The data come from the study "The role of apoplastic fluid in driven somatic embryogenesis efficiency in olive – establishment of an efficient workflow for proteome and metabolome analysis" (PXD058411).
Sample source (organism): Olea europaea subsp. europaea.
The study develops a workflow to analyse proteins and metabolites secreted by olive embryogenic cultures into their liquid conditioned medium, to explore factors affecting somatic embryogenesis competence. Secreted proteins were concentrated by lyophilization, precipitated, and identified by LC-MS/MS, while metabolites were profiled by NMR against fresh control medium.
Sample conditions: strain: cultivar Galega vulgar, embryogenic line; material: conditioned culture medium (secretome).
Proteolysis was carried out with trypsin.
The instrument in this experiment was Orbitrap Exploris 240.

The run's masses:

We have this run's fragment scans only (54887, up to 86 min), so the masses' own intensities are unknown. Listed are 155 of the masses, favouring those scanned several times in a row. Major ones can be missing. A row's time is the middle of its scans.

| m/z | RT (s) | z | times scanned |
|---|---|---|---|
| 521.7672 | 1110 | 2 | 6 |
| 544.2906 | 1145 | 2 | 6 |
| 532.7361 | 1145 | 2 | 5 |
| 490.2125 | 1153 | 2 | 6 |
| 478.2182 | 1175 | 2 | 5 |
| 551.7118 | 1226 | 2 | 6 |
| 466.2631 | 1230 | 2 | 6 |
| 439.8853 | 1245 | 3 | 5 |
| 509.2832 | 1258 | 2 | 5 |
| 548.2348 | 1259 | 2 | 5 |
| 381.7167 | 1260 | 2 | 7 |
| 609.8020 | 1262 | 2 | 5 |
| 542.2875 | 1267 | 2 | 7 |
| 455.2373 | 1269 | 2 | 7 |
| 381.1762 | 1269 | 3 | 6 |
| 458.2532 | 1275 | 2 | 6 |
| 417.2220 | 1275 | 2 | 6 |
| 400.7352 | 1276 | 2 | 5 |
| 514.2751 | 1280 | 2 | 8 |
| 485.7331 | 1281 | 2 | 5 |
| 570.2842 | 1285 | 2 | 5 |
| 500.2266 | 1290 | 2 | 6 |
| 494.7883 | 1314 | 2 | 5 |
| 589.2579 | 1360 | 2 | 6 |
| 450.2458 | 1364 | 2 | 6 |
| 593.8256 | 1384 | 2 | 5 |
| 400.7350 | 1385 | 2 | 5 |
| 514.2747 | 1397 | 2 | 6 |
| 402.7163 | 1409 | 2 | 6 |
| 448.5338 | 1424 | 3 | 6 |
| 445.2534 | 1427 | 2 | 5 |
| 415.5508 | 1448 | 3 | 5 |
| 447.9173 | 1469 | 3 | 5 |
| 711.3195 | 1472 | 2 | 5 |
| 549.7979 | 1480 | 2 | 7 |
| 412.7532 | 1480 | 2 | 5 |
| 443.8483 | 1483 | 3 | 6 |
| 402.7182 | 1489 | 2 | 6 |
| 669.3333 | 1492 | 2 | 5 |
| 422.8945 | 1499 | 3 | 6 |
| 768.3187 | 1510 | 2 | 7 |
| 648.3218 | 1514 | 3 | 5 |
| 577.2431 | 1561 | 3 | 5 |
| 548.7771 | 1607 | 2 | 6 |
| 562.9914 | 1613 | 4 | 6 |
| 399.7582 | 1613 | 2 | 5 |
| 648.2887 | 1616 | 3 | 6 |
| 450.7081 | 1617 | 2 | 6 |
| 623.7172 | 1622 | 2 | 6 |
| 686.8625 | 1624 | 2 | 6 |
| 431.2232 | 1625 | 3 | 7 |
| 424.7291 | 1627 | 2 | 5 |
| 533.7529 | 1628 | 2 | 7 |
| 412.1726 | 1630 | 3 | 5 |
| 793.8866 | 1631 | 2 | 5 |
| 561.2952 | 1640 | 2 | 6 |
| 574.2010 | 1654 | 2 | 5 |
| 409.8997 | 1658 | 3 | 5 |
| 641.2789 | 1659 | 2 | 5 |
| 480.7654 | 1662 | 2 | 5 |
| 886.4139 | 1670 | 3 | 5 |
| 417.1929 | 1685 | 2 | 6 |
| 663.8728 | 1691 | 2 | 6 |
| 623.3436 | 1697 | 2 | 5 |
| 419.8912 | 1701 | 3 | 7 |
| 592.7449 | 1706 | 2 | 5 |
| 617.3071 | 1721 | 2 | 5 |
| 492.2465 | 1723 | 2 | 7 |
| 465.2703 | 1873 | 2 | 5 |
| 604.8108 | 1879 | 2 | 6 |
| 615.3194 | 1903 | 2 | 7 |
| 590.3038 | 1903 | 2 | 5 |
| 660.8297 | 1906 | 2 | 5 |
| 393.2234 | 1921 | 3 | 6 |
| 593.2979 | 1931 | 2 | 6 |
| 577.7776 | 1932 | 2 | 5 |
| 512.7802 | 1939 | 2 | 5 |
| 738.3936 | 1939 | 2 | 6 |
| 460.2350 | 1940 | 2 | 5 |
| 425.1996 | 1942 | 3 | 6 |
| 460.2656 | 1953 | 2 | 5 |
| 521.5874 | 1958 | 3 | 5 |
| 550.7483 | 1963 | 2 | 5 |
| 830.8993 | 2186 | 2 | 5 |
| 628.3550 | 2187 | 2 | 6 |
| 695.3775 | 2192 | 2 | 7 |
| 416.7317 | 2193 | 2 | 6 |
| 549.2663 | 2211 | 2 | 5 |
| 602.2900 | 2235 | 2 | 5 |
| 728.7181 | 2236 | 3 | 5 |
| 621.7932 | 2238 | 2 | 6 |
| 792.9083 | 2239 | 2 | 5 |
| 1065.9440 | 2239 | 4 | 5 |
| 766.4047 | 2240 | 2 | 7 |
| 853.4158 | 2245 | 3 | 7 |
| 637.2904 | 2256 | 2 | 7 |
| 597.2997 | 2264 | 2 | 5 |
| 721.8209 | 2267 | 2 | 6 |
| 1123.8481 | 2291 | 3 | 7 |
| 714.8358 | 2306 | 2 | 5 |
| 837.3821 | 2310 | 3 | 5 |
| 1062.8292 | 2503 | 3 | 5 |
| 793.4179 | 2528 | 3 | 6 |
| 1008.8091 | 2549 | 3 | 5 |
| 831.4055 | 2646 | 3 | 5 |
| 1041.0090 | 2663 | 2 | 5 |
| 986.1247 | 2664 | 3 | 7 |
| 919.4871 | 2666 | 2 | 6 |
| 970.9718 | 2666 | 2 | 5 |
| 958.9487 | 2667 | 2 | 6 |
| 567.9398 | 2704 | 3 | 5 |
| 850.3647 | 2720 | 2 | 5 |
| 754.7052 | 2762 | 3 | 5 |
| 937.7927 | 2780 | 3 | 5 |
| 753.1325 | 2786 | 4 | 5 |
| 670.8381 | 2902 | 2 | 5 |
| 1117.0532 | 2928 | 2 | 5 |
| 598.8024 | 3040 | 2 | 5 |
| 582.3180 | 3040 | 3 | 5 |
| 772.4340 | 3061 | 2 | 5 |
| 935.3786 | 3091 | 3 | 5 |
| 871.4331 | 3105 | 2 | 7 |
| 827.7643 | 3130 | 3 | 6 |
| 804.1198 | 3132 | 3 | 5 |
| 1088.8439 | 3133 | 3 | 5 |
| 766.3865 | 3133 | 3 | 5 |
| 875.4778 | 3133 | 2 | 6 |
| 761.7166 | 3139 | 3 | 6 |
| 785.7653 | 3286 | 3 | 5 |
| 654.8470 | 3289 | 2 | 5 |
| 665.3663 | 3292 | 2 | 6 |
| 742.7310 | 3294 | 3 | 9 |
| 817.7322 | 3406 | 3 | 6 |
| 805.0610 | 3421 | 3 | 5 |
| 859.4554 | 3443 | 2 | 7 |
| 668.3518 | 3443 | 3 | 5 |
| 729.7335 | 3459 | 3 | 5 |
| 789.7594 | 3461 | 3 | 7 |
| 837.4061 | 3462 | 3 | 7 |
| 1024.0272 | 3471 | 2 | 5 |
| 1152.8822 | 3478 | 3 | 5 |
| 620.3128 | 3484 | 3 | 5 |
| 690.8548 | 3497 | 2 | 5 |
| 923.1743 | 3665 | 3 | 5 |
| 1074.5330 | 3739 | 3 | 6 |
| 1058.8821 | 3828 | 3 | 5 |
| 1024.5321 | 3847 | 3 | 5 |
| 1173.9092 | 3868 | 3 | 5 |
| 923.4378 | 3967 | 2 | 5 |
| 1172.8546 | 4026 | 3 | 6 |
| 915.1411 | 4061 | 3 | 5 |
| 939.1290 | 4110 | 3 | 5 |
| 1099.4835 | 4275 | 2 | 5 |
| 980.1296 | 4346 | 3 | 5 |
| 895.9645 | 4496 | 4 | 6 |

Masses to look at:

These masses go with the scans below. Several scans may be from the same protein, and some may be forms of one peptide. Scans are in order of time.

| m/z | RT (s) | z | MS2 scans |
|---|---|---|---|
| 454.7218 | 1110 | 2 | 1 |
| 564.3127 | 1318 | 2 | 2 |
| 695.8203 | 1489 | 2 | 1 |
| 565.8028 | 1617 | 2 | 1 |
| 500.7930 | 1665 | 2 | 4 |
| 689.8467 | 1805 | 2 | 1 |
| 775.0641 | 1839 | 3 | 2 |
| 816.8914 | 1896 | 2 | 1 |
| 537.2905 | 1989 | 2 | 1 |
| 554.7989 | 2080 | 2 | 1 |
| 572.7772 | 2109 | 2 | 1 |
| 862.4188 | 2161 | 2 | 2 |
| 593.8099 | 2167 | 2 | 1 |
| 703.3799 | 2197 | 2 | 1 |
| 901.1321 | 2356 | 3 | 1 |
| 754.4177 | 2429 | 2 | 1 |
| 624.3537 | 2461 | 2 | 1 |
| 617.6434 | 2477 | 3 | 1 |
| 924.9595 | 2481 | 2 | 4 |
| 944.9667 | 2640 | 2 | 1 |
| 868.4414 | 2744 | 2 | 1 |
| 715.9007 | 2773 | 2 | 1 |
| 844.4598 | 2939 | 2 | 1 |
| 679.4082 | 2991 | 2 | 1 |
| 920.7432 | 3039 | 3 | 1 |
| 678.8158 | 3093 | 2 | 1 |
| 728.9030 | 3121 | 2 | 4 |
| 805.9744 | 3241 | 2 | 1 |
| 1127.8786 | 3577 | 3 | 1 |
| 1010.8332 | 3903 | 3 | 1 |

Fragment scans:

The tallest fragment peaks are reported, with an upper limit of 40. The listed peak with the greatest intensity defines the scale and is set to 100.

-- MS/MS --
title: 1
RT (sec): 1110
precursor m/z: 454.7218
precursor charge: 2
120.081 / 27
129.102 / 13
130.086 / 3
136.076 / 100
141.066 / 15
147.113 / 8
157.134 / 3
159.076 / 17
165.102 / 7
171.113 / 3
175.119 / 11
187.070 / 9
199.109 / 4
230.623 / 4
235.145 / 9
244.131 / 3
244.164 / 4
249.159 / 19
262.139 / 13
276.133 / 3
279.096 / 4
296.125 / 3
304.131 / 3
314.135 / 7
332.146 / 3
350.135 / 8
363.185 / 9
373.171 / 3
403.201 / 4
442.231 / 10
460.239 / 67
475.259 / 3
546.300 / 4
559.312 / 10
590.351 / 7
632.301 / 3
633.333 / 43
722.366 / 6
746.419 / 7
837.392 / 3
Top candidate: ADYVPTDK
Chance of being right: 99%
From: non-specific serine/threonine protein kinase (OLEA9_A098306, A0A8S0RXT1)
Ion assignments: 147.113 -> y1, 262.139 -> y2, 363.185 -> y3, 460.239 -> y4, 230.623 -> y4++, 559.312 -> y5, 722.366 -> y6, 837.392 -> y7, 187.070 -> b2, 350.135 -> b3, 129.102 -> y1-H2O, 130.086 -> y1-NH3, 244.131 -> y2-H2O, 442.231 -> y4-H2O, 159.076 -> a2, 171.113 -> internal-PT-CO, 199.109 -> internal-PT, 279.096 -> internal-DY, 296.125 -> internal-PTD-H2O, 314.135 -> internal-PTD, 136.076 -> immonium Y

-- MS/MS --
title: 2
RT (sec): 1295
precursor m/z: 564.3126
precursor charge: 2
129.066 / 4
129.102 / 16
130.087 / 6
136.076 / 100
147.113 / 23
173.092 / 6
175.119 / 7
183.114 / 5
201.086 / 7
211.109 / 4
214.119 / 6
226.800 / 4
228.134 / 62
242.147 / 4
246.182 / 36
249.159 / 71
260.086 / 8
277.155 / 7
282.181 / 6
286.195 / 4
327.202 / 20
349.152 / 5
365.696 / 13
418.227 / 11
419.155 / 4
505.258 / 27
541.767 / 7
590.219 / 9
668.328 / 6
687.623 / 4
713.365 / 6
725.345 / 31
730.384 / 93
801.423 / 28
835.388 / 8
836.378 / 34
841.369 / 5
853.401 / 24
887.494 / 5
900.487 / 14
Top candidate: none found
Some peaks fit a peptide that may have been co-isolated: YIQGYSGDVK [z=2] - 147.113 -> y1, 246.182 -> y2, 277.155 -> b2, 418.227 -> y4, 505.258 -> y5, 668.328 -> y6, 725.345 -> y7, 853.401 -> y8

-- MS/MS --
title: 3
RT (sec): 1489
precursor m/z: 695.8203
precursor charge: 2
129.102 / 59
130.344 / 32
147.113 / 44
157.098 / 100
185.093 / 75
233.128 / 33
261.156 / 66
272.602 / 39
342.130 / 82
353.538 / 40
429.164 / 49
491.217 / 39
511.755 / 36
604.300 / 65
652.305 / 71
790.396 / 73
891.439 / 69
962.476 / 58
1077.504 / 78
Top candidate: SPEDATSVIDDNK
Chance of being right: 99%
From: Protein disulfide-isomerase (OLEA9_A061423, A0A8S0RPL4)
Ion assignments: 147.113 -> y1, 261.156 -> y2, 491.217 -> y4, 604.300 -> y5, 790.396 -> y7, 891.439 -> y8, 962.476 -> y9, 1077.504 -> y10, 652.305 -> y12++, 185.093 -> b2, 429.164 -> b4, 129.102 -> y1-H2O, 157.098 -> a2, 342.130 -> internal-PED

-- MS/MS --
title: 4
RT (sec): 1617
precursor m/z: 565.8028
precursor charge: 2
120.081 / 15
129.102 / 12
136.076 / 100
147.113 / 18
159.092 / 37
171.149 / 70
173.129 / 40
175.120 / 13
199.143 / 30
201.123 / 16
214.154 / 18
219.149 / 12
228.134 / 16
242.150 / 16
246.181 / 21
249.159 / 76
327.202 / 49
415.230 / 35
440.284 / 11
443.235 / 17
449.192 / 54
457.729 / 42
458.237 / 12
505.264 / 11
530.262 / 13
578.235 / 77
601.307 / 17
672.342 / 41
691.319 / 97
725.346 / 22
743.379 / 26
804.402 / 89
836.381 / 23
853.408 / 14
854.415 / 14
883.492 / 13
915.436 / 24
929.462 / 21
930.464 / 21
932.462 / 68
Top candidate: VVQLIEGC(cam)GR
Chance of being right: 99%
From: Bifunctional inhibitor/plant lipid transfer protein/seed storage helical domain-containing protein (OLEA9_A034299, A0A8S0TIF4)
Ion assignments: 175.120 -> y1, 449.192 -> y4, 578.235 -> y5, 691.319 -> y6, 804.402 -> y7, 932.462 -> y8, 199.143 -> b2, 327.202 -> b3, 440.284 -> b4, 915.436 -> y8-NH3, 457.729 -> y8-H2O++, 171.149 -> a2, 214.154 -> internal-QL-CO, 228.134 -> internal-VQ, 242.150 -> internal-QL

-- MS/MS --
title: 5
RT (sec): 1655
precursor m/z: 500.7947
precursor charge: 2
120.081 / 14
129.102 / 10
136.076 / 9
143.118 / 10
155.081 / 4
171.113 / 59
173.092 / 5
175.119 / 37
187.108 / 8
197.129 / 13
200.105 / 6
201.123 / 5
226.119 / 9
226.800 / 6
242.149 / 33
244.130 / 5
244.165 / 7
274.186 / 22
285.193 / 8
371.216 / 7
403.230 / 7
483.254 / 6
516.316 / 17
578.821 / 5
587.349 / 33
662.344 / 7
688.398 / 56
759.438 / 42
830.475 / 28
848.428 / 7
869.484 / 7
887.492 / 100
Top candidate: IGAATALEVR
Chance of being right: 99%
From: Lysosomal beta glucosidase-like (OLEA9_A013920, A0A8S0T5S5)
Ion assignments: 175.119 -> y1, 274.186 -> y2, 403.230 -> y3, 516.316 -> y4, 587.349 -> y5, 688.398 -> y6, 759.438 -> y7, 830.475 -> y8, 887.492 -> y9, 171.113 -> b2, 242.149 -> b3, 371.216 -> y7-H2O++, 869.484 -> y9-H2O, 143.118 -> a2, 155.081 -> internal-AT-H2O, 173.092 -> internal-AT, 200.105 -> internal-GAA, 226.119 -> internal-AAT-H2O, 244.130 -> internal-AAT

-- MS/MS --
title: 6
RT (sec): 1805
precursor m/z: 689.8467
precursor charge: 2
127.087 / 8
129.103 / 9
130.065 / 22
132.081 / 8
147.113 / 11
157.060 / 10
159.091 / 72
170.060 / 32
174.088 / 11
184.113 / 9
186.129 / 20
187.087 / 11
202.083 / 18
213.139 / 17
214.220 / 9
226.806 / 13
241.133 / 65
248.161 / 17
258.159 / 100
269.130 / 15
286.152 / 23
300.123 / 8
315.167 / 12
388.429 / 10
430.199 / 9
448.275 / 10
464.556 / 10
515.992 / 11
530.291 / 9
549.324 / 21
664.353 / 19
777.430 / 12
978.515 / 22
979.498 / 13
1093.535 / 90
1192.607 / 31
Top candidate: WVDSNIDTTVTK
Chance of being right: 99%
From: PMR5-like (OLEA9_A070830, A0A8S0QIL2)
Ion assignments: 147.113 -> y1, 248.161 -> y2, 448.275 -> y4, 549.324 -> y5, 664.353 -> y6, 777.430 -> y7, 978.515 -> y9, 1093.535 -> y10, 1192.607 -> y11, 286.152 -> b2, 129.103 -> y1-H2O, 258.159 -> a2, 174.088 -> internal-SN-CO, 202.083 -> internal-SN, 315.167 -> internal-SNI, 159.091 -> immonium W

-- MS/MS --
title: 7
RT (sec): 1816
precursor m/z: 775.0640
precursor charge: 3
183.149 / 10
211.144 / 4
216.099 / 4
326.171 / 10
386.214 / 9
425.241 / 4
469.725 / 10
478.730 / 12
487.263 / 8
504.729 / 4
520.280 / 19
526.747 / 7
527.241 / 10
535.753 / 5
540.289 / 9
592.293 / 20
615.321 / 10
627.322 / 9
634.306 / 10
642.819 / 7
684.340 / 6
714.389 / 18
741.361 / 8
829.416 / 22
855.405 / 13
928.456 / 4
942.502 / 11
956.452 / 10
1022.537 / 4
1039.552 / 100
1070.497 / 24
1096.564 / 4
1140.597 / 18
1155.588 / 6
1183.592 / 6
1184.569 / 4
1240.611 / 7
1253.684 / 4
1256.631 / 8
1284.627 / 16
Top candidate: unidentified

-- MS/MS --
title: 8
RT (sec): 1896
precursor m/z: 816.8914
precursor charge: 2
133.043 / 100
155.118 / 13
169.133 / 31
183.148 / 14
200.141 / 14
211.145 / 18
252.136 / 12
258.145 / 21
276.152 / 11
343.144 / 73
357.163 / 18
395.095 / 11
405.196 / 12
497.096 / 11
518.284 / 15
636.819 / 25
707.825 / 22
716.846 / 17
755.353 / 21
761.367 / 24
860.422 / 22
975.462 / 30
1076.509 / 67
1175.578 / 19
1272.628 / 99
Top candidate: LSC(cam)PVTDVNEIEEK
Chance of being right: 99%
From: SPARK domain-containing protein (OLEA9_A072710, A0A8S0R635)
Ion assignments: 276.152 -> y2, 405.196 -> y3, 518.284 -> y4, 761.367 -> y6, 975.462 -> y8, 1076.509 -> y9, 1175.578 -> y10, 1272.628 -> y11, 636.819 -> y11++, 258.145 -> y2-H2O, 707.825 -> y12-H2O++, 343.144 -> b3-H2O, 133.043 -> immonium C(cam)

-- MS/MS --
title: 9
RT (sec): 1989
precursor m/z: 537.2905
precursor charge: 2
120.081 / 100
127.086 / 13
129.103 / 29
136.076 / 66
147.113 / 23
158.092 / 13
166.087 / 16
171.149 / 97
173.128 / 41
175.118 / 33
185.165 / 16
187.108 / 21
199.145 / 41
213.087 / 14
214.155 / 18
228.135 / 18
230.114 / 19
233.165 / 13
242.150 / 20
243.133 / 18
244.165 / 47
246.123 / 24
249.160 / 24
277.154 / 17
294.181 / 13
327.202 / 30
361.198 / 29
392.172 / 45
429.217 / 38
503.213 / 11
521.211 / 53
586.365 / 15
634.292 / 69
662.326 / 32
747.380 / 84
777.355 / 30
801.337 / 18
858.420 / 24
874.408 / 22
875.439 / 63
Relative to scan 4, this peptide measures about 57.02 Da lighter. The peaks in common include scan 4's b2, b3 and y1. Moved by the same mass: scan 4's y4 to 392.172, y5 to 521.211, y6 to 634.292, y7 to 747.380, y8 to 875.439.
Top candidate: VVQLIEGCGR
Chance of being right: 99%
From: Bifunctional inhibitor/plant lipid transfer protein/seed storage helical domain-containing protein (OLEA9_A034299, A0A8S0TIF4)
Ion assignments: 175.118 -> y1, 392.172 -> y4, 521.211 -> y5, 634.292 -> y6, 747.380 -> y7, 875.439 -> y8, 199.145 -> b2, 327.202 -> b3, 158.092 -> y1-NH3, 858.420 -> y8-NH3, 429.217 -> y8-H2O++, 171.149 -> a2, 214.155 -> internal-QL-CO, 228.135 -> internal-VQ, 242.150 -> internal-QL, 243.133 -> internal-IE

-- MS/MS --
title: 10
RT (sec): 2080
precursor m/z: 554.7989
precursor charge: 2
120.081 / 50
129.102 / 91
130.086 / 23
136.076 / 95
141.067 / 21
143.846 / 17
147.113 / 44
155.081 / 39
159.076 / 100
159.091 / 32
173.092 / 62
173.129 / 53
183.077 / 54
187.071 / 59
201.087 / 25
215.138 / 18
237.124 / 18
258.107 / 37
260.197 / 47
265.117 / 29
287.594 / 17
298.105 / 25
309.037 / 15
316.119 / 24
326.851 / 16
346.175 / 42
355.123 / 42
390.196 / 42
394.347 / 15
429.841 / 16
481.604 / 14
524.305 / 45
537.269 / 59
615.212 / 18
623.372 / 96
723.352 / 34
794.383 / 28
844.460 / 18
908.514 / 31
Top candidate: EADGIVTYLK
Chance of being right: 99%
From: Protein disulfide-isomerase (OLEA9_A061423, A0A8S0RPL4)
Ion assignments: 147.113 -> y1, 260.197 -> y2, 524.305 -> y4, 623.372 -> y5, 908.514 -> y8, 201.087 -> b2, 316.119 -> b3, 129.102 -> y1-H2O, 130.086 -> y1-NH3, 183.077 -> b2-H2O, 298.105 -> b3-H2O, 355.123 -> b4-H2O, 173.092 -> a2, 159.076 -> internal-AD-CO, 187.071 -> internal-AD, 237.124 -> internal-TY-CO, 265.117 -> internal-TY, 136.076 -> immonium Y

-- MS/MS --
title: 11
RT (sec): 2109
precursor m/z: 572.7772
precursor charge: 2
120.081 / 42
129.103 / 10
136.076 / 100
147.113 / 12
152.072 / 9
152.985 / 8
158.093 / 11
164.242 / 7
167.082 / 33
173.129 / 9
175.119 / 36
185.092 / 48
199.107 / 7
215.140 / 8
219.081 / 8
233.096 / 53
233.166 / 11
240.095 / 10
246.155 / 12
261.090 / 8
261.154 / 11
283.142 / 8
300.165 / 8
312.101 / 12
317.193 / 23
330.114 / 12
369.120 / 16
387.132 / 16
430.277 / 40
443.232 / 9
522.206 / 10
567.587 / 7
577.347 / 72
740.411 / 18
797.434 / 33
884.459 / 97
Top candidate: EMSGYFLAAR
Chance of being right: 99%
From: ATP:AMP phosphotransferase (OLEA9_A040737, A0A8S0V1E3)
Ion assignments: 175.119 -> y1, 246.155 -> y2, 317.193 -> y3, 430.277 -> y4, 577.347 -> y5, 740.411 -> y6, 797.434 -> y7, 884.459 -> y8, 261.090 -> b2, 158.093 -> y1-NH3, 300.165 -> y3-NH3, 330.114 -> b3-H2O, 387.132 -> b4-H2O, 233.096 -> a2, 219.081 -> internal-MS, 120.081 -> immonium F, 136.076 -> immonium Y

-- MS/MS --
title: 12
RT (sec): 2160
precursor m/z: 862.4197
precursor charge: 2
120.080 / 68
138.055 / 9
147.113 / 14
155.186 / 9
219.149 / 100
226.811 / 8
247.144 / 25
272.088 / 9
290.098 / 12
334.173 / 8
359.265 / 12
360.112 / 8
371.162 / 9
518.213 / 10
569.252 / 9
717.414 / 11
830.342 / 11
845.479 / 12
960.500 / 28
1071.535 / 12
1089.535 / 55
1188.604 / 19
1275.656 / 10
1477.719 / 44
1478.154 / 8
Top candidate: FVSDSVEDQTEQVLK
Chance of being right: 99%
From: Uncharacterized protein (OLEA9_A046640A, A0A8S0S017)
Ion assignments: 147.113 -> y1, 359.265 -> y3, 717.414 -> y6, 845.479 -> y7, 960.500 -> y8, 1089.535 -> y9, 1188.604 -> y10, 1275.656 -> y11, 1477.719 -> y13, 247.144 -> b2, 334.173 -> b3, 1071.535 -> y9-H2O, 219.149 -> a2, 272.088 -> internal-SDS-H2O, 290.098 -> internal-SDS, 120.080 -> immonium F

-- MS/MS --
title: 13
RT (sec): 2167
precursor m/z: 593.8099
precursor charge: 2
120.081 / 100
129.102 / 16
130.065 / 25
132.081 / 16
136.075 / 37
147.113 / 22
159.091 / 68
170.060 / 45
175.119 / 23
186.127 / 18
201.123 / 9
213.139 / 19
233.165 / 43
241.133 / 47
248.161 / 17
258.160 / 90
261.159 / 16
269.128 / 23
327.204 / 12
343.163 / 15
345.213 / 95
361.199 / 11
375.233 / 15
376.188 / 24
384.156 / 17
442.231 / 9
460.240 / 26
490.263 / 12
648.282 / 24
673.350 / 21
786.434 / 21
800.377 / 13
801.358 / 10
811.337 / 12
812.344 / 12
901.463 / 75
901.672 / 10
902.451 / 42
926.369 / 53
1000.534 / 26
Top candidate: WVDLNVDPTK
Chance of being right: 99%
From: Trichome birefringence-like N-terminal domain-containing protein (OLEA9_A010460, A0A8S0SV34)
Ion assignments: 147.113 -> y1, 248.161 -> y2, 345.213 -> y3, 460.240 -> y4, 673.350 -> y6, 786.434 -> y7, 901.463 -> y8, 1000.534 -> y9, 129.102 -> y1-H2O, 327.204 -> y3-H2O, 442.231 -> y4-H2O, 258.160 -> a2, 343.163 -> internal-DLN, 159.091 -> immonium W

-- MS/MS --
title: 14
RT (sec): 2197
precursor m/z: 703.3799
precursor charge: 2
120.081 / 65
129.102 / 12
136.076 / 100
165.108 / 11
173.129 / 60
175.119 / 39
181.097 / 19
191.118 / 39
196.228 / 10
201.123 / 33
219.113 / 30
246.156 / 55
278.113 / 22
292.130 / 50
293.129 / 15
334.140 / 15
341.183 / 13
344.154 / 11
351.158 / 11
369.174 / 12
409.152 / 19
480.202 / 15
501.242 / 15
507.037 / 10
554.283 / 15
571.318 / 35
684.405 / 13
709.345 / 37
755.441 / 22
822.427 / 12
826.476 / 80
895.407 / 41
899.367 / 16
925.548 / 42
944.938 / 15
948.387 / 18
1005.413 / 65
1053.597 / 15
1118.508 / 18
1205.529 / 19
Top candidate: STYQVAALPLDAR at M+1
Chance of being right: 99%
From: Uncharacterized protein (OLEA9_A046640A, A0A8S0S017)
Ion assignments: 175.119 -> y1, 246.156 -> y2, 571.318 -> y5, 684.405 -> y6, 755.441 -> y7, 826.476 -> y8, 925.548 -> y9, 1053.597 -> y10, 480.202 -> b4, 344.154 -> y3-NH3, 334.140 -> b3-H2O, 292.130 -> internal-YQ, 136.076 -> immonium Y

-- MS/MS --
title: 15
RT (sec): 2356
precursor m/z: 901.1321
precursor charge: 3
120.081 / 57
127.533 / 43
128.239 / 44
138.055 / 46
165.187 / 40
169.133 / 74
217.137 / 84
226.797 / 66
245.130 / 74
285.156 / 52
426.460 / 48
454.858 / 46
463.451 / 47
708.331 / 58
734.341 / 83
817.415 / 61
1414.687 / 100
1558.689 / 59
Top candidate: GNLAGPNPIPVQQPQDNLLNNQSSGK at M+1
Chance of being right: 55%
From: non-specific serine/threonine protein kinase (OLEA9_A098306, A0A8S0RXT1), if the peptide is right
Ion assignments: 734.341 -> y7, 1414.687 -> y13, 285.156 -> b3, 817.415 -> b9-NH3

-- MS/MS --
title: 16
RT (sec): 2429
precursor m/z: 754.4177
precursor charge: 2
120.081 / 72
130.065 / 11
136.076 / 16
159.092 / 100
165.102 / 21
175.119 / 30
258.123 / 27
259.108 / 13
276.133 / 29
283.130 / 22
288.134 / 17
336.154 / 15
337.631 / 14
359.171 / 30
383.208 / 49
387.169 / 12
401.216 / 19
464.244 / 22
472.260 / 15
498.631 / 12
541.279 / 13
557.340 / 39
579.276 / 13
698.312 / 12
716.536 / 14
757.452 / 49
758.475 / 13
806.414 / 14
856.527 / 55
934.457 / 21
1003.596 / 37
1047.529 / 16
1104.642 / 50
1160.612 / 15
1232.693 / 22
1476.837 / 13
Top candidate: FQQTFVTVPATIR
Chance of being right: 99%
From: Peroxidase (OLEA9_A069623, A0A8S0PWW1)
Ion assignments: 175.119 -> y1, 557.340 -> y5, 757.452 -> y7, 856.527 -> y8, 1003.596 -> y9, 1104.642 -> y10, 1232.693 -> y11, 276.133 -> b2, 258.123 -> b2-H2O, 259.108 -> b2-NH3, 387.169 -> b3-NH3, 934.457 -> b8-NH3, 120.081 -> immonium F

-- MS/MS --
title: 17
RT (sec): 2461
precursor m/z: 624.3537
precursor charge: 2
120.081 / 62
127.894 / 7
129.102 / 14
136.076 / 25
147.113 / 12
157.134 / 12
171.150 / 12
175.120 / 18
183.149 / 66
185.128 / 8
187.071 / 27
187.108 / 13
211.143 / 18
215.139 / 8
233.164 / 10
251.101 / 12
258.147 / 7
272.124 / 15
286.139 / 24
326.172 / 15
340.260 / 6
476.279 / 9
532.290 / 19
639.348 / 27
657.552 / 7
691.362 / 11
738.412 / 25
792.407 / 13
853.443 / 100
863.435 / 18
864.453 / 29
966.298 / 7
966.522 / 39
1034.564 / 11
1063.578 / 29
Top candidate: IAPIDVYSTLR
Chance of being right: 99%
From: non-specific serine/threonine protein kinase (OLEA9_A098306, A0A8S0RXT1)
Ion assignments: 175.120 -> y1, 476.279 -> y4, 639.348 -> y5, 738.412 -> y6, 853.443 -> y7, 966.522 -> y8, 1063.578 -> y9, 532.290 -> y9++, 185.128 -> b2, 157.134 -> a2, 183.149 -> internal-PI-CO, 211.143 -> internal-PI, 215.139 -> internal-TL, 251.101 -> internal-YS, 326.172 -> internal-PID, 136.076 -> immonium Y

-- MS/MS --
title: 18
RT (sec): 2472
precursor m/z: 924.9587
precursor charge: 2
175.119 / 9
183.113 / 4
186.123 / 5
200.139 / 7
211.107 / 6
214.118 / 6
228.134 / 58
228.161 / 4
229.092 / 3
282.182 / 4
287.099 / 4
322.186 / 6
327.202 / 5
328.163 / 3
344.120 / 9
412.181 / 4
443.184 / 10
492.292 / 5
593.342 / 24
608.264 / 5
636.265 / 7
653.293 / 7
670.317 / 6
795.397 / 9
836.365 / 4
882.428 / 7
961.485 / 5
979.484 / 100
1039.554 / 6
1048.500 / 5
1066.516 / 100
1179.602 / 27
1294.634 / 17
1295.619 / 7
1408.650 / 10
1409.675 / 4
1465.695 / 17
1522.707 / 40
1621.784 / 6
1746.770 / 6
Top candidate: LNVGGNDISPSSDTGLFR
Chance of being right: 99%
From: non-specific serine/threonine protein kinase (OLEA9_A098306, A0A8S0RXT1)
Ion assignments: 175.119 -> y1, 322.186 -> y2, 492.292 -> y4, 593.342 -> y5, 795.397 -> y7, 882.428 -> y8, 979.484 -> y9, 1066.516 -> y10, 1179.602 -> y11, 1294.634 -> y12, 1408.650 -> y13, 1465.695 -> y14, 1522.707 -> y15, 1621.784 -> y16, 228.134 -> b2, 327.202 -> b3, 670.317 -> b7, 961.485 -> y9-H2O, 1048.500 -> y10-H2O, 211.107 -> b2-NH3, 653.293 -> b7-NH3, 200.139 -> a2, 186.123 -> internal-NV-CO, 214.118 -> internal-NV, 229.092 -> internal-GGN, 287.099 -> internal-GND, 328.163 -> internal-NVGG, 344.120 -> internal-GGND

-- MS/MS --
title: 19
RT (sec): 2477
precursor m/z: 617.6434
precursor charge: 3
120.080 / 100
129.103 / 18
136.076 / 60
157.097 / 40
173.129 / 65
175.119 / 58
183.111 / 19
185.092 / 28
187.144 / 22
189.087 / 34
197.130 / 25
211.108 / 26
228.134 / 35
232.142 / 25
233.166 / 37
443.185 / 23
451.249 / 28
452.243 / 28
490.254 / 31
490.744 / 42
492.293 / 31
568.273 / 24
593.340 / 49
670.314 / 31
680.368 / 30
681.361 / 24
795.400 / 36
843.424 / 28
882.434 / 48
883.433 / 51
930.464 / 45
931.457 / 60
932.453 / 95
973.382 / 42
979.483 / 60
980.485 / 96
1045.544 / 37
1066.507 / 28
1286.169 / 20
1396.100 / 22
Top candidate: LNVGGNDISPSSDTGLFR at M+2
Chance of being right: 99%
From: non-specific serine/threonine protein kinase (OLEA9_A098306, A0A8S0RXT1)
Ion assignments: 175.119 -> y1, 492.293 -> y4, 593.340 -> y5, 795.400 -> y7, 882.434 -> y8, 979.483 -> y9, 1066.507 -> y10, 228.134 -> b2, 670.314 -> b7, 211.108 -> b2-NH3, 120.080 -> immonium F, 883.433 -> y8 M+1, 980.485 -> y9 M+1

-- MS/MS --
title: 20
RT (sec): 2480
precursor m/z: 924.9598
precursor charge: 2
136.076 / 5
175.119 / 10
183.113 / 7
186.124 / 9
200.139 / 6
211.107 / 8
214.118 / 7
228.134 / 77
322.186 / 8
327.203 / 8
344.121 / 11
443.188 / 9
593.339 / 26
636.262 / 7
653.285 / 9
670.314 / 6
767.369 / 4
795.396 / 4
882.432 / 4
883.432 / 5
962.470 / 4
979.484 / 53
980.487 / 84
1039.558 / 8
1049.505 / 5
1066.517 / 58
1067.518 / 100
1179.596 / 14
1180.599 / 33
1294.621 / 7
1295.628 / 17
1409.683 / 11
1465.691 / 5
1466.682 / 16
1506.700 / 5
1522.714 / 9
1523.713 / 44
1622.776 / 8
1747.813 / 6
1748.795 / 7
Same precursor as scan 18 and at about the same time. The peaks in common include that scan's y7, y8, y9, y10, y11, y12, y14 and y15.
Top candidate: LNVGGNDISPSSDTGLFR
Chance of being right: 99%
From: non-specific serine/threonine protein kinase (OLEA9_A098306, A0A8S0RXT1)
Ion assignments: 175.119 -> y1, 322.186 -> y2, 593.339 -> y5, 795.396 -> y7, 882.432 -> y8, 979.484 -> y9, 1066.517 -> y10, 1179.596 -> y11, 1294.621 -> y12, 1465.691 -> y14, 1522.714 -> y15, 228.134 -> b2, 327.203 -> b3, 670.314 -> b7, 211.107 -> b2-NH3, 653.285 -> b7-NH3, 200.139 -> a2, 186.124 -> internal-NV-CO, 214.118 -> internal-NV, 344.121 -> internal-GGND

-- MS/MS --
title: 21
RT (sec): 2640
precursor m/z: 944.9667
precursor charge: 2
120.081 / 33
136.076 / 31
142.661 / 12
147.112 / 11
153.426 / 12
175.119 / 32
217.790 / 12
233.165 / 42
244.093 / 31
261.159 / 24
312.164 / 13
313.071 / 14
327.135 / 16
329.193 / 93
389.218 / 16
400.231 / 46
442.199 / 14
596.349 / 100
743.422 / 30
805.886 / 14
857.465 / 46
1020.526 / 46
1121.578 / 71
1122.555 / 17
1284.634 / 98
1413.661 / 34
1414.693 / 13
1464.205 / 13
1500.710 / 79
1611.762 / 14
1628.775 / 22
Top candidate: IFQSEYTYNFPVAPGR
Chance of being right: 99%
From: non-specific serine/threonine protein kinase (OLEA9_A098306, A0A8S0RXT1)
Ion assignments: 175.119 -> y1, 329.193 -> y3, 400.231 -> y4, 596.349 -> y6, 743.422 -> y7, 857.465 -> y8, 1020.526 -> y9, 1121.578 -> y10, 1284.634 -> y11, 1413.661 -> y12, 1500.710 -> y13, 1628.775 -> y14, 261.159 -> b2, 389.218 -> b3, 312.164 -> y3-NH3, 1611.762 -> y14-NH3, 805.886 -> y14-H2O++, 233.165 -> a2, 120.081 -> immonium F, 136.076 -> immonium Y

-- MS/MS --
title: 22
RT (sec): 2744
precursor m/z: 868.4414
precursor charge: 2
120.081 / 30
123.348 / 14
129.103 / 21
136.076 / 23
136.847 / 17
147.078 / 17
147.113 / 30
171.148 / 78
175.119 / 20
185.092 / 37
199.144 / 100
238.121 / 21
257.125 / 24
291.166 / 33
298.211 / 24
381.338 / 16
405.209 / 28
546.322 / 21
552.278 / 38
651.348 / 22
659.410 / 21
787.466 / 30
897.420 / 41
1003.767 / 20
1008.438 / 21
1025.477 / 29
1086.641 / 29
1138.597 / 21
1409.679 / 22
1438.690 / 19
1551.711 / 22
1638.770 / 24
Top candidate: VVVADNLQDMVFNSGK
Chance of being right: 99%
From: Protein disulfide-isomerase (OLEA9_A061423, A0A8S0RPL4)
Ion assignments: 147.113 -> y1, 291.166 -> y3, 405.209 -> y4, 552.278 -> y5, 651.348 -> y6, 897.420 -> y8, 1025.477 -> y9, 199.144 -> b2, 298.211 -> b3, 129.103 -> y1-H2O, 1008.438 -> y9-NH3, 171.148 -> a2, 120.081 -> immonium F

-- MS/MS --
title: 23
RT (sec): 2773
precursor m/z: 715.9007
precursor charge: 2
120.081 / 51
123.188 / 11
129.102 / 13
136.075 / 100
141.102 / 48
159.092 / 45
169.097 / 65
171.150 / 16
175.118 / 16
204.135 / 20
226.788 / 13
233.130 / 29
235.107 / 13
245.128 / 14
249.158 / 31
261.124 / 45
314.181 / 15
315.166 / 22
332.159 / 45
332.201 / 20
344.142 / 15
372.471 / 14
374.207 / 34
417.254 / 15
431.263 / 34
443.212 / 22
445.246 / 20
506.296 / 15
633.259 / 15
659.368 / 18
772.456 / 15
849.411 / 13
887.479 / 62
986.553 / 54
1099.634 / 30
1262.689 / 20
Top candidate: APYLVDIDIVQGK
Chance of being right: 99%
From: PMR5-like (OLEA9_A070830, A0A8S0QIL2)
Ion assignments: 204.135 -> y2, 431.263 -> y4, 659.368 -> y6, 772.456 -> y7, 887.479 -> y8, 986.553 -> y9, 1099.634 -> y10, 1262.689 -> y11, 169.097 -> b2, 332.159 -> b3, 445.246 -> b4, 129.102 -> y1-H2O, 314.181 -> y3-H2O, 315.166 -> y3-NH3, 141.102 -> a2, 233.130 -> internal-PY-CO, 261.124 -> internal-PY, 344.142 -> internal-DID, 374.207 -> internal-PYL, 443.212 -> internal-VDID, 136.075 -> immonium Y

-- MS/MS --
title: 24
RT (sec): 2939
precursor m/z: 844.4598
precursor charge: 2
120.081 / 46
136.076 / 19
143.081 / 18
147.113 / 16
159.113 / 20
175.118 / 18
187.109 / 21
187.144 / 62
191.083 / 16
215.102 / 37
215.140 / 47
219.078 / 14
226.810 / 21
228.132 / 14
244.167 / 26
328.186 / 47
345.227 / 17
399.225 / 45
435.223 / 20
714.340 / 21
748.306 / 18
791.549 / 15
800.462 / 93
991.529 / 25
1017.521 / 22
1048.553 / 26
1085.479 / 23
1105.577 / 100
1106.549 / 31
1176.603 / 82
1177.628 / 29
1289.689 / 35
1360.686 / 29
Top candidate: DVIALAGGPSYAVELGR
Chance of being right: 99%
From: Peroxidase (OLEA9_A069623, A0A8S0PWW1)
Ion assignments: 175.118 -> y1, 345.227 -> y3, 991.529 -> y9, 1048.553 -> y10, 1105.577 -> y11, 1176.603 -> y12, 1289.689 -> y13, 215.102 -> b2, 328.186 -> b3, 399.225 -> b4, 187.109 -> a2, 136.076 -> immonium Y

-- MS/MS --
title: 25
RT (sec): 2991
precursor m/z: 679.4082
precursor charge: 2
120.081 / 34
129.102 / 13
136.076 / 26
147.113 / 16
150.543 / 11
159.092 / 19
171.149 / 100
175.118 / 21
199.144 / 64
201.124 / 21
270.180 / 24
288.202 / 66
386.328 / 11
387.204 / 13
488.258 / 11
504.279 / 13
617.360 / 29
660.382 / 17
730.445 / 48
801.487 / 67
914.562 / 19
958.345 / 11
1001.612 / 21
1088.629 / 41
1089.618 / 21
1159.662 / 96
Top candidate: VVASSLALLTDLR
Chance of being right: 99%
From: ATP:AMP phosphotransferase (OLEA9_A040737, A0A8S0V1E3)
Ion assignments: 175.118 -> y1, 288.202 -> y2, 504.279 -> y4, 617.360 -> y5, 730.445 -> y6, 801.487 -> y7, 914.562 -> y8, 1088.629 -> y10, 1159.662 -> y11, 199.144 -> b2, 270.180 -> b3, 171.149 -> a2, 201.124 -> internal-SL

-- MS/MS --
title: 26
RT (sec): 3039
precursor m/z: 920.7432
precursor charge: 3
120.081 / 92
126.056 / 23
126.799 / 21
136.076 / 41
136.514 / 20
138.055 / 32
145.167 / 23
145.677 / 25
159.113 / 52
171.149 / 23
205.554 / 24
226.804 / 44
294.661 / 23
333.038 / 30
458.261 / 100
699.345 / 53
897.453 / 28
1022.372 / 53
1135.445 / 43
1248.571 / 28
Top candidate: SWHDDSMYIFSAASGVTETTDPDVK at M+1
Chance of being right: 60%
From: non-specific serine/threonine protein kinase (OLEA9_A098306, A0A8S0RXT1), if the peptide is right
Ion assignments: 458.261 -> y4, 1248.571 -> y12, 1022.372 -> b8, 1135.445 -> b9, 120.081 -> immonium F, 136.076 -> immonium Y

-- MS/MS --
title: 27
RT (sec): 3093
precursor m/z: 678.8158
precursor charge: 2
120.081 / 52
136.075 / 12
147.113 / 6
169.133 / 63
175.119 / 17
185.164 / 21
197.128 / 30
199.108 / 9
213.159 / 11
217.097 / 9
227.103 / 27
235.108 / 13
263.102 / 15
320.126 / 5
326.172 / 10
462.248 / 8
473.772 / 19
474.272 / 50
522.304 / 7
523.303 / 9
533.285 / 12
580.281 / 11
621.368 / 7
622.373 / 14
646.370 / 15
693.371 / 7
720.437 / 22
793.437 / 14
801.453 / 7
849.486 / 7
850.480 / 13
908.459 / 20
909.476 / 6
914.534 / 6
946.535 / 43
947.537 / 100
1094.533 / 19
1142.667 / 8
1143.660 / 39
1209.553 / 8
Top candidate: FDGEDFLATWR
Chance of being right: 99%
From: Trichome birefringence-like N-terminal domain-containing protein (OLEA9_A010460, A0A8S0SV34)
Ion assignments: 175.119 -> y1, 462.248 -> y3, 533.285 -> y4, 646.370 -> y5, 793.437 -> y6, 908.459 -> y7, 1094.533 -> y9, 1209.553 -> y10, 263.102 -> b2, 320.126 -> b3, 235.108 -> a2, 120.081 -> immonium F
Probable co-eluting peptide: LVPVPEVVTVFR [z=2] - 213.159 -> b2, 522.304 -> y4, 720.437 -> y6, 849.486 -> y7, 946.535 -> y8

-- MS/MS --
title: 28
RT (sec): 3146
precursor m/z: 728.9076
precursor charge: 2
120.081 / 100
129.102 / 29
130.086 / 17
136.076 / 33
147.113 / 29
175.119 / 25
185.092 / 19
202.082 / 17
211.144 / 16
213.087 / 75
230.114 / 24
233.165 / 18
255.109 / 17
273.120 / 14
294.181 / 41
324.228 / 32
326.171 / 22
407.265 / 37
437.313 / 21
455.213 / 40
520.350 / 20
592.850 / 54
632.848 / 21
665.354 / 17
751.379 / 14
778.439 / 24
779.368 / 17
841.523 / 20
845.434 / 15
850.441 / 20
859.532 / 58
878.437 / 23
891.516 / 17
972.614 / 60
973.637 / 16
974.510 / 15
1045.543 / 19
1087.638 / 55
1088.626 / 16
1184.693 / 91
Top candidate: ASNPDIEPLLLFK
Chance of being right: 99%
From: Probable leucine-rich repeat receptor kinase At1g68400 (OLEA9_A087771, A0A8S0RU55)
Ion assignments: 147.113 -> y1, 294.181 -> y2, 407.265 -> y3, 520.350 -> y4, 859.532 -> y7, 972.614 -> y8, 1087.638 -> y9, 1184.693 -> y10, 592.850 -> y10++, 273.120 -> b3, 129.102 -> y1-H2O, 130.086 -> y1-NH3, 841.523 -> y7-H2O, 255.109 -> b3-H2O, 185.092 -> internal-PD-CO, 202.082 -> internal-SN, 211.144 -> internal-PL, 213.087 -> internal-PD, 324.228 -> internal-PLL, 326.171 -> internal-PDI, 437.313 -> internal-PLLL, 455.213 -> internal-PDIE, 665.354 -> internal-PDIEPL, 120.081 -> immonium F

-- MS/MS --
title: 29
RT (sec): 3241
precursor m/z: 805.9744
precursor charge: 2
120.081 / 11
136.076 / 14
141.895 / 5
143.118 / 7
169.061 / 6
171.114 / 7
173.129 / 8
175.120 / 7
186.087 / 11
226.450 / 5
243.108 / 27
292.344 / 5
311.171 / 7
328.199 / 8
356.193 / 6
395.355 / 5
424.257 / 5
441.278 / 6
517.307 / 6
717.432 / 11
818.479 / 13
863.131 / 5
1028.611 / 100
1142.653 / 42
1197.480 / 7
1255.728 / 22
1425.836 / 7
Top candidate: GQGLLNPLTSLTQLR
Chance of being right: 90%
From: Probable leucine-rich repeat receptor kinase At1g68400 (OLEA9_A087771, A0A8S0RU55)
Ion assignments: 175.120 -> y1, 517.307 -> y4, 717.432 -> y6, 818.479 -> y7, 1028.611 -> y9, 1142.653 -> y10, 1255.728 -> y11, 1425.836 -> y13, 186.087 -> b2, 243.108 -> b3, 356.193 -> b4, 169.061 -> b2-NH3, 328.199 -> a4, 143.118 -> internal-GL-CO, 171.114 -> internal-GL

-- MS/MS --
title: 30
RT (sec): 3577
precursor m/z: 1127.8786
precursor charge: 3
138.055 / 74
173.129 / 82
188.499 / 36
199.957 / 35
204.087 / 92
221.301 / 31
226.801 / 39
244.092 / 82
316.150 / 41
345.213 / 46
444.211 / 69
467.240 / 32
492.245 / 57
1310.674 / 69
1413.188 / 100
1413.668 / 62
Top candidate: TVDQLPMNVGDQHYDPLFPFGYGLTTEPTK at M+1
Chance of being right: 55%
From: Lysosomal beta glucosidase-like (OLEA9_A013920, A0A8S0T5S5), if the peptide is right
Ion assignments: 345.213 -> y3, 1310.674 -> y12, 316.150 -> b3, 444.211 -> b4, 173.129 -> a2

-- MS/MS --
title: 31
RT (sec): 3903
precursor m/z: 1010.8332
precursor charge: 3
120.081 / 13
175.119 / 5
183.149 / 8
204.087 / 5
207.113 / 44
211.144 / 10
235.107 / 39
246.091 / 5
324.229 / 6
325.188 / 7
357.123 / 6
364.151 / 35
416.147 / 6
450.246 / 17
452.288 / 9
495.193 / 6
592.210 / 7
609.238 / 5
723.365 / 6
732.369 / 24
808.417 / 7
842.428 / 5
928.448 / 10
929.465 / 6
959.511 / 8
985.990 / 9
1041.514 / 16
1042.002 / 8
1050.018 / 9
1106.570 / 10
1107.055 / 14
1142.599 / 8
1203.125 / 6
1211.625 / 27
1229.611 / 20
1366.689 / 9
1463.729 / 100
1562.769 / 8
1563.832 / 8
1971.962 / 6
Top candidate: YGALVRPGLC(cam)SPQYRFYLQFM(ox)FSGR at M+1
Chance of being right: 50%
From: Probable serine threonine- kinase abkC (OLEA9_A101833, A0A8S0UXC0), if the peptide is right
Ion assignments: 175.119 -> y1, 928.448 -> y14++, 1562.769 -> b14, 120.081 -> immonium F

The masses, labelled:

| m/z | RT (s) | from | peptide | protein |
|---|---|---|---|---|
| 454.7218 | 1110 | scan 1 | ADYVPTDK | non-specific serine/threonine protein kinase (A0A8S0RXT1) |
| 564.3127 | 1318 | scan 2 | unassigned | - |
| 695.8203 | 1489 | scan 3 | SPEDATSVIDDNK | Protein disulfide-isomerase (A0A8S0RPL4) |
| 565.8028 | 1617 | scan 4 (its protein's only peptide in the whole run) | VVQLIEGC(cam)GR | Bifunctional inhibitor/plant lipid transfer protein/seed storage helical domain-containing protein (A0A8S0TIF4) (rests on one peptide) |
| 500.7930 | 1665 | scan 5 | IGAATALEVR | Lysosomal beta glucosidase-like (A0A8S0T5S5) |
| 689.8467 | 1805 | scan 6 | WVDSNIDTTVTK | PMR5-like (A0A8S0QIL2) |
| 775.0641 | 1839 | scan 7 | unassigned | - |
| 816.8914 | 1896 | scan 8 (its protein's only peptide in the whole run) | LSC(cam)PVTDVNEIEEK | SPARK domain-containing protein (A0A8S0R635) (rests on one peptide) |
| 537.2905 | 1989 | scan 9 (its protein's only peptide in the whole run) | VVQLIEGCGR | Bifunctional inhibitor/plant lipid transfer protein/seed storage helical domain-containing protein (A0A8S0TIF4) (rests on one peptide) |
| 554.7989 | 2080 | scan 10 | EADGIVTYLK | Protein disulfide-isomerase (A0A8S0RPL4) |
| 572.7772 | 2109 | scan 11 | EMSGYFLAAR | ATP:AMP phosphotransferase (A0A8S0V1E3) |
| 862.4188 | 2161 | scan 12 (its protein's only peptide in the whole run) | FVSDSVEDQTEQVLK | Uncharacterized protein (A0A8S0S017) (rests on one peptide) |
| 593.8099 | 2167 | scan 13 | WVDLNVDPTK | Trichome birefringence-like N-terminal domain-containing protein (A0A8S0SV34) |
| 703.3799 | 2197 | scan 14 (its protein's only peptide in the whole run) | STYQVAALPLDAR at M+1 | Uncharacterized protein (A0A8S0S017) (rests on one peptide) |
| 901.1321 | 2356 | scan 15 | GNLAGPNPIPVQQPQDNLLNNQSSGK at M+1 (uncertain) | non-specific serine/threonine protein kinase (A0A8S0RXT1), if the peptide is right |
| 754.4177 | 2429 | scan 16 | FQQTFVTVPATIR | Peroxidase (A0A8S0PWW1) |
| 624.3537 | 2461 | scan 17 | IAPIDVYSTLR | non-specific serine/threonine protein kinase (A0A8S0RXT1) |
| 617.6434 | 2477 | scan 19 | LNVGGNDISPSSDTGLFR at M+2 | non-specific serine/threonine protein kinase (A0A8S0RXT1) |
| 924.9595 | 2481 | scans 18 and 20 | LNVGGNDISPSSDTGLFR | non-specific serine/threonine protein kinase (A0A8S0RXT1) |
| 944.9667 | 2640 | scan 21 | IFQSEYTYNFPVAPGR | non-specific serine/threonine protein kinase (A0A8S0RXT1) |
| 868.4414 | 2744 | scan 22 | VVVADNLQDMVFNSGK | Protein disulfide-isomerase (A0A8S0RPL4) |
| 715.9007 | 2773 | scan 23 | APYLVDIDIVQGK | PMR5-like (A0A8S0QIL2) |
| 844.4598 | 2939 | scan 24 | DVIALAGGPSYAVELGR | Peroxidase (A0A8S0PWW1) |
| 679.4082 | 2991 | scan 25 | VVASSLALLTDLR | ATP:AMP phosphotransferase (A0A8S0V1E3) |
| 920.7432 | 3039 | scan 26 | SWHDDSMYIFSAASGVTETTDPDVK at M+1 (uncertain) | non-specific serine/threonine protein kinase (A0A8S0RXT1), if the peptide is right |
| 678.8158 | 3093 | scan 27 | FDGEDFLATWR | Trichome birefringence-like N-terminal domain-containing protein (A0A8S0SV34) |
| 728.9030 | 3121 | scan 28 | ASNPDIEPLLLFK | Probable leucine-rich repeat receptor kinase At1g68400 (A0A8S0RU55) |
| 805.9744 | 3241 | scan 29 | GQGLLNPLTSLTQLR | Probable leucine-rich repeat receptor kinase At1g68400 (A0A8S0RU55) |
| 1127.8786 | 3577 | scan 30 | TVDQLPMNVGDQHYDPLFPFGYGLTTEPTK at M+1 (uncertain) | Lysosomal beta glucosidase-like (A0A8S0T5S5), if the peptide is right |
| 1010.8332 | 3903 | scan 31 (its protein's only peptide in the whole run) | YGALVRPGLC(cam)SPQYRFYLQFM(ox)FSGR at M+1 (uncertain) | Probable serine threonine- kinase abkC (A0A8S0UXC0), if the peptide is right (rests on one peptide) |

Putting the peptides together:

- Scans 1, 17, 18, 19, 20 and 21: 4 peptides of non-specific serine/threonine protein kinase (OLEA9_A098306, A0A8S0RXT1). These scans cover residues 28-35, 91-106, 226-243 and 279-289 of its 885 residues. Scans 15 and 26 may belong here too.
- Scans 3, 10 and 22: 3 peptides of Protein disulfide-isomerase (OLEA9_A061423, A0A8S0RPL4). These scans cover residues 128-137, 149-161 and 378-393 of its 494 residues.
- Scans 6 and 23: 2 peptides of PMR5-like (OLEA9_A070830, A0A8S0QIL2). These scans cover residues 184-196 and 263-274 of its 403 residues.
- Scans 11 and 25: 2 peptides of ATP:AMP phosphotransferase (OLEA9_A040737, A0A8S0V1E3). These scans cover residues 377-386 and 443-455 of its 727 residues.
- Scans 12 and 14: 2 peptides of Uncharacterized protein (OLEA9_A046640A, A0A8S0S017). These scans cover residues 106-120 and 168-180 of its 190 residues.
- Scans 13 and 27: 2 peptides of Trichome birefringence-like N-terminal domain-containing protein (OLEA9_A010460, A0A8S0SV34). These scans cover residues 120-130 and 265-274 of its 384 residues.
- Scans 16 and 24: 2 peptides of Peroxidase (OLEA9_A069623, A0A8S0PWW1). These scans cover residues 52-64 and 136-152 of its 328 residues.
- Scans 28 and 29: 2 peptides of Probable leucine-rich repeat receptor kinase At1g68400 (OLEA9_A087771, A0A8S0RU55). These scans cover residues 28-40 and 86-100 of its 674 residues.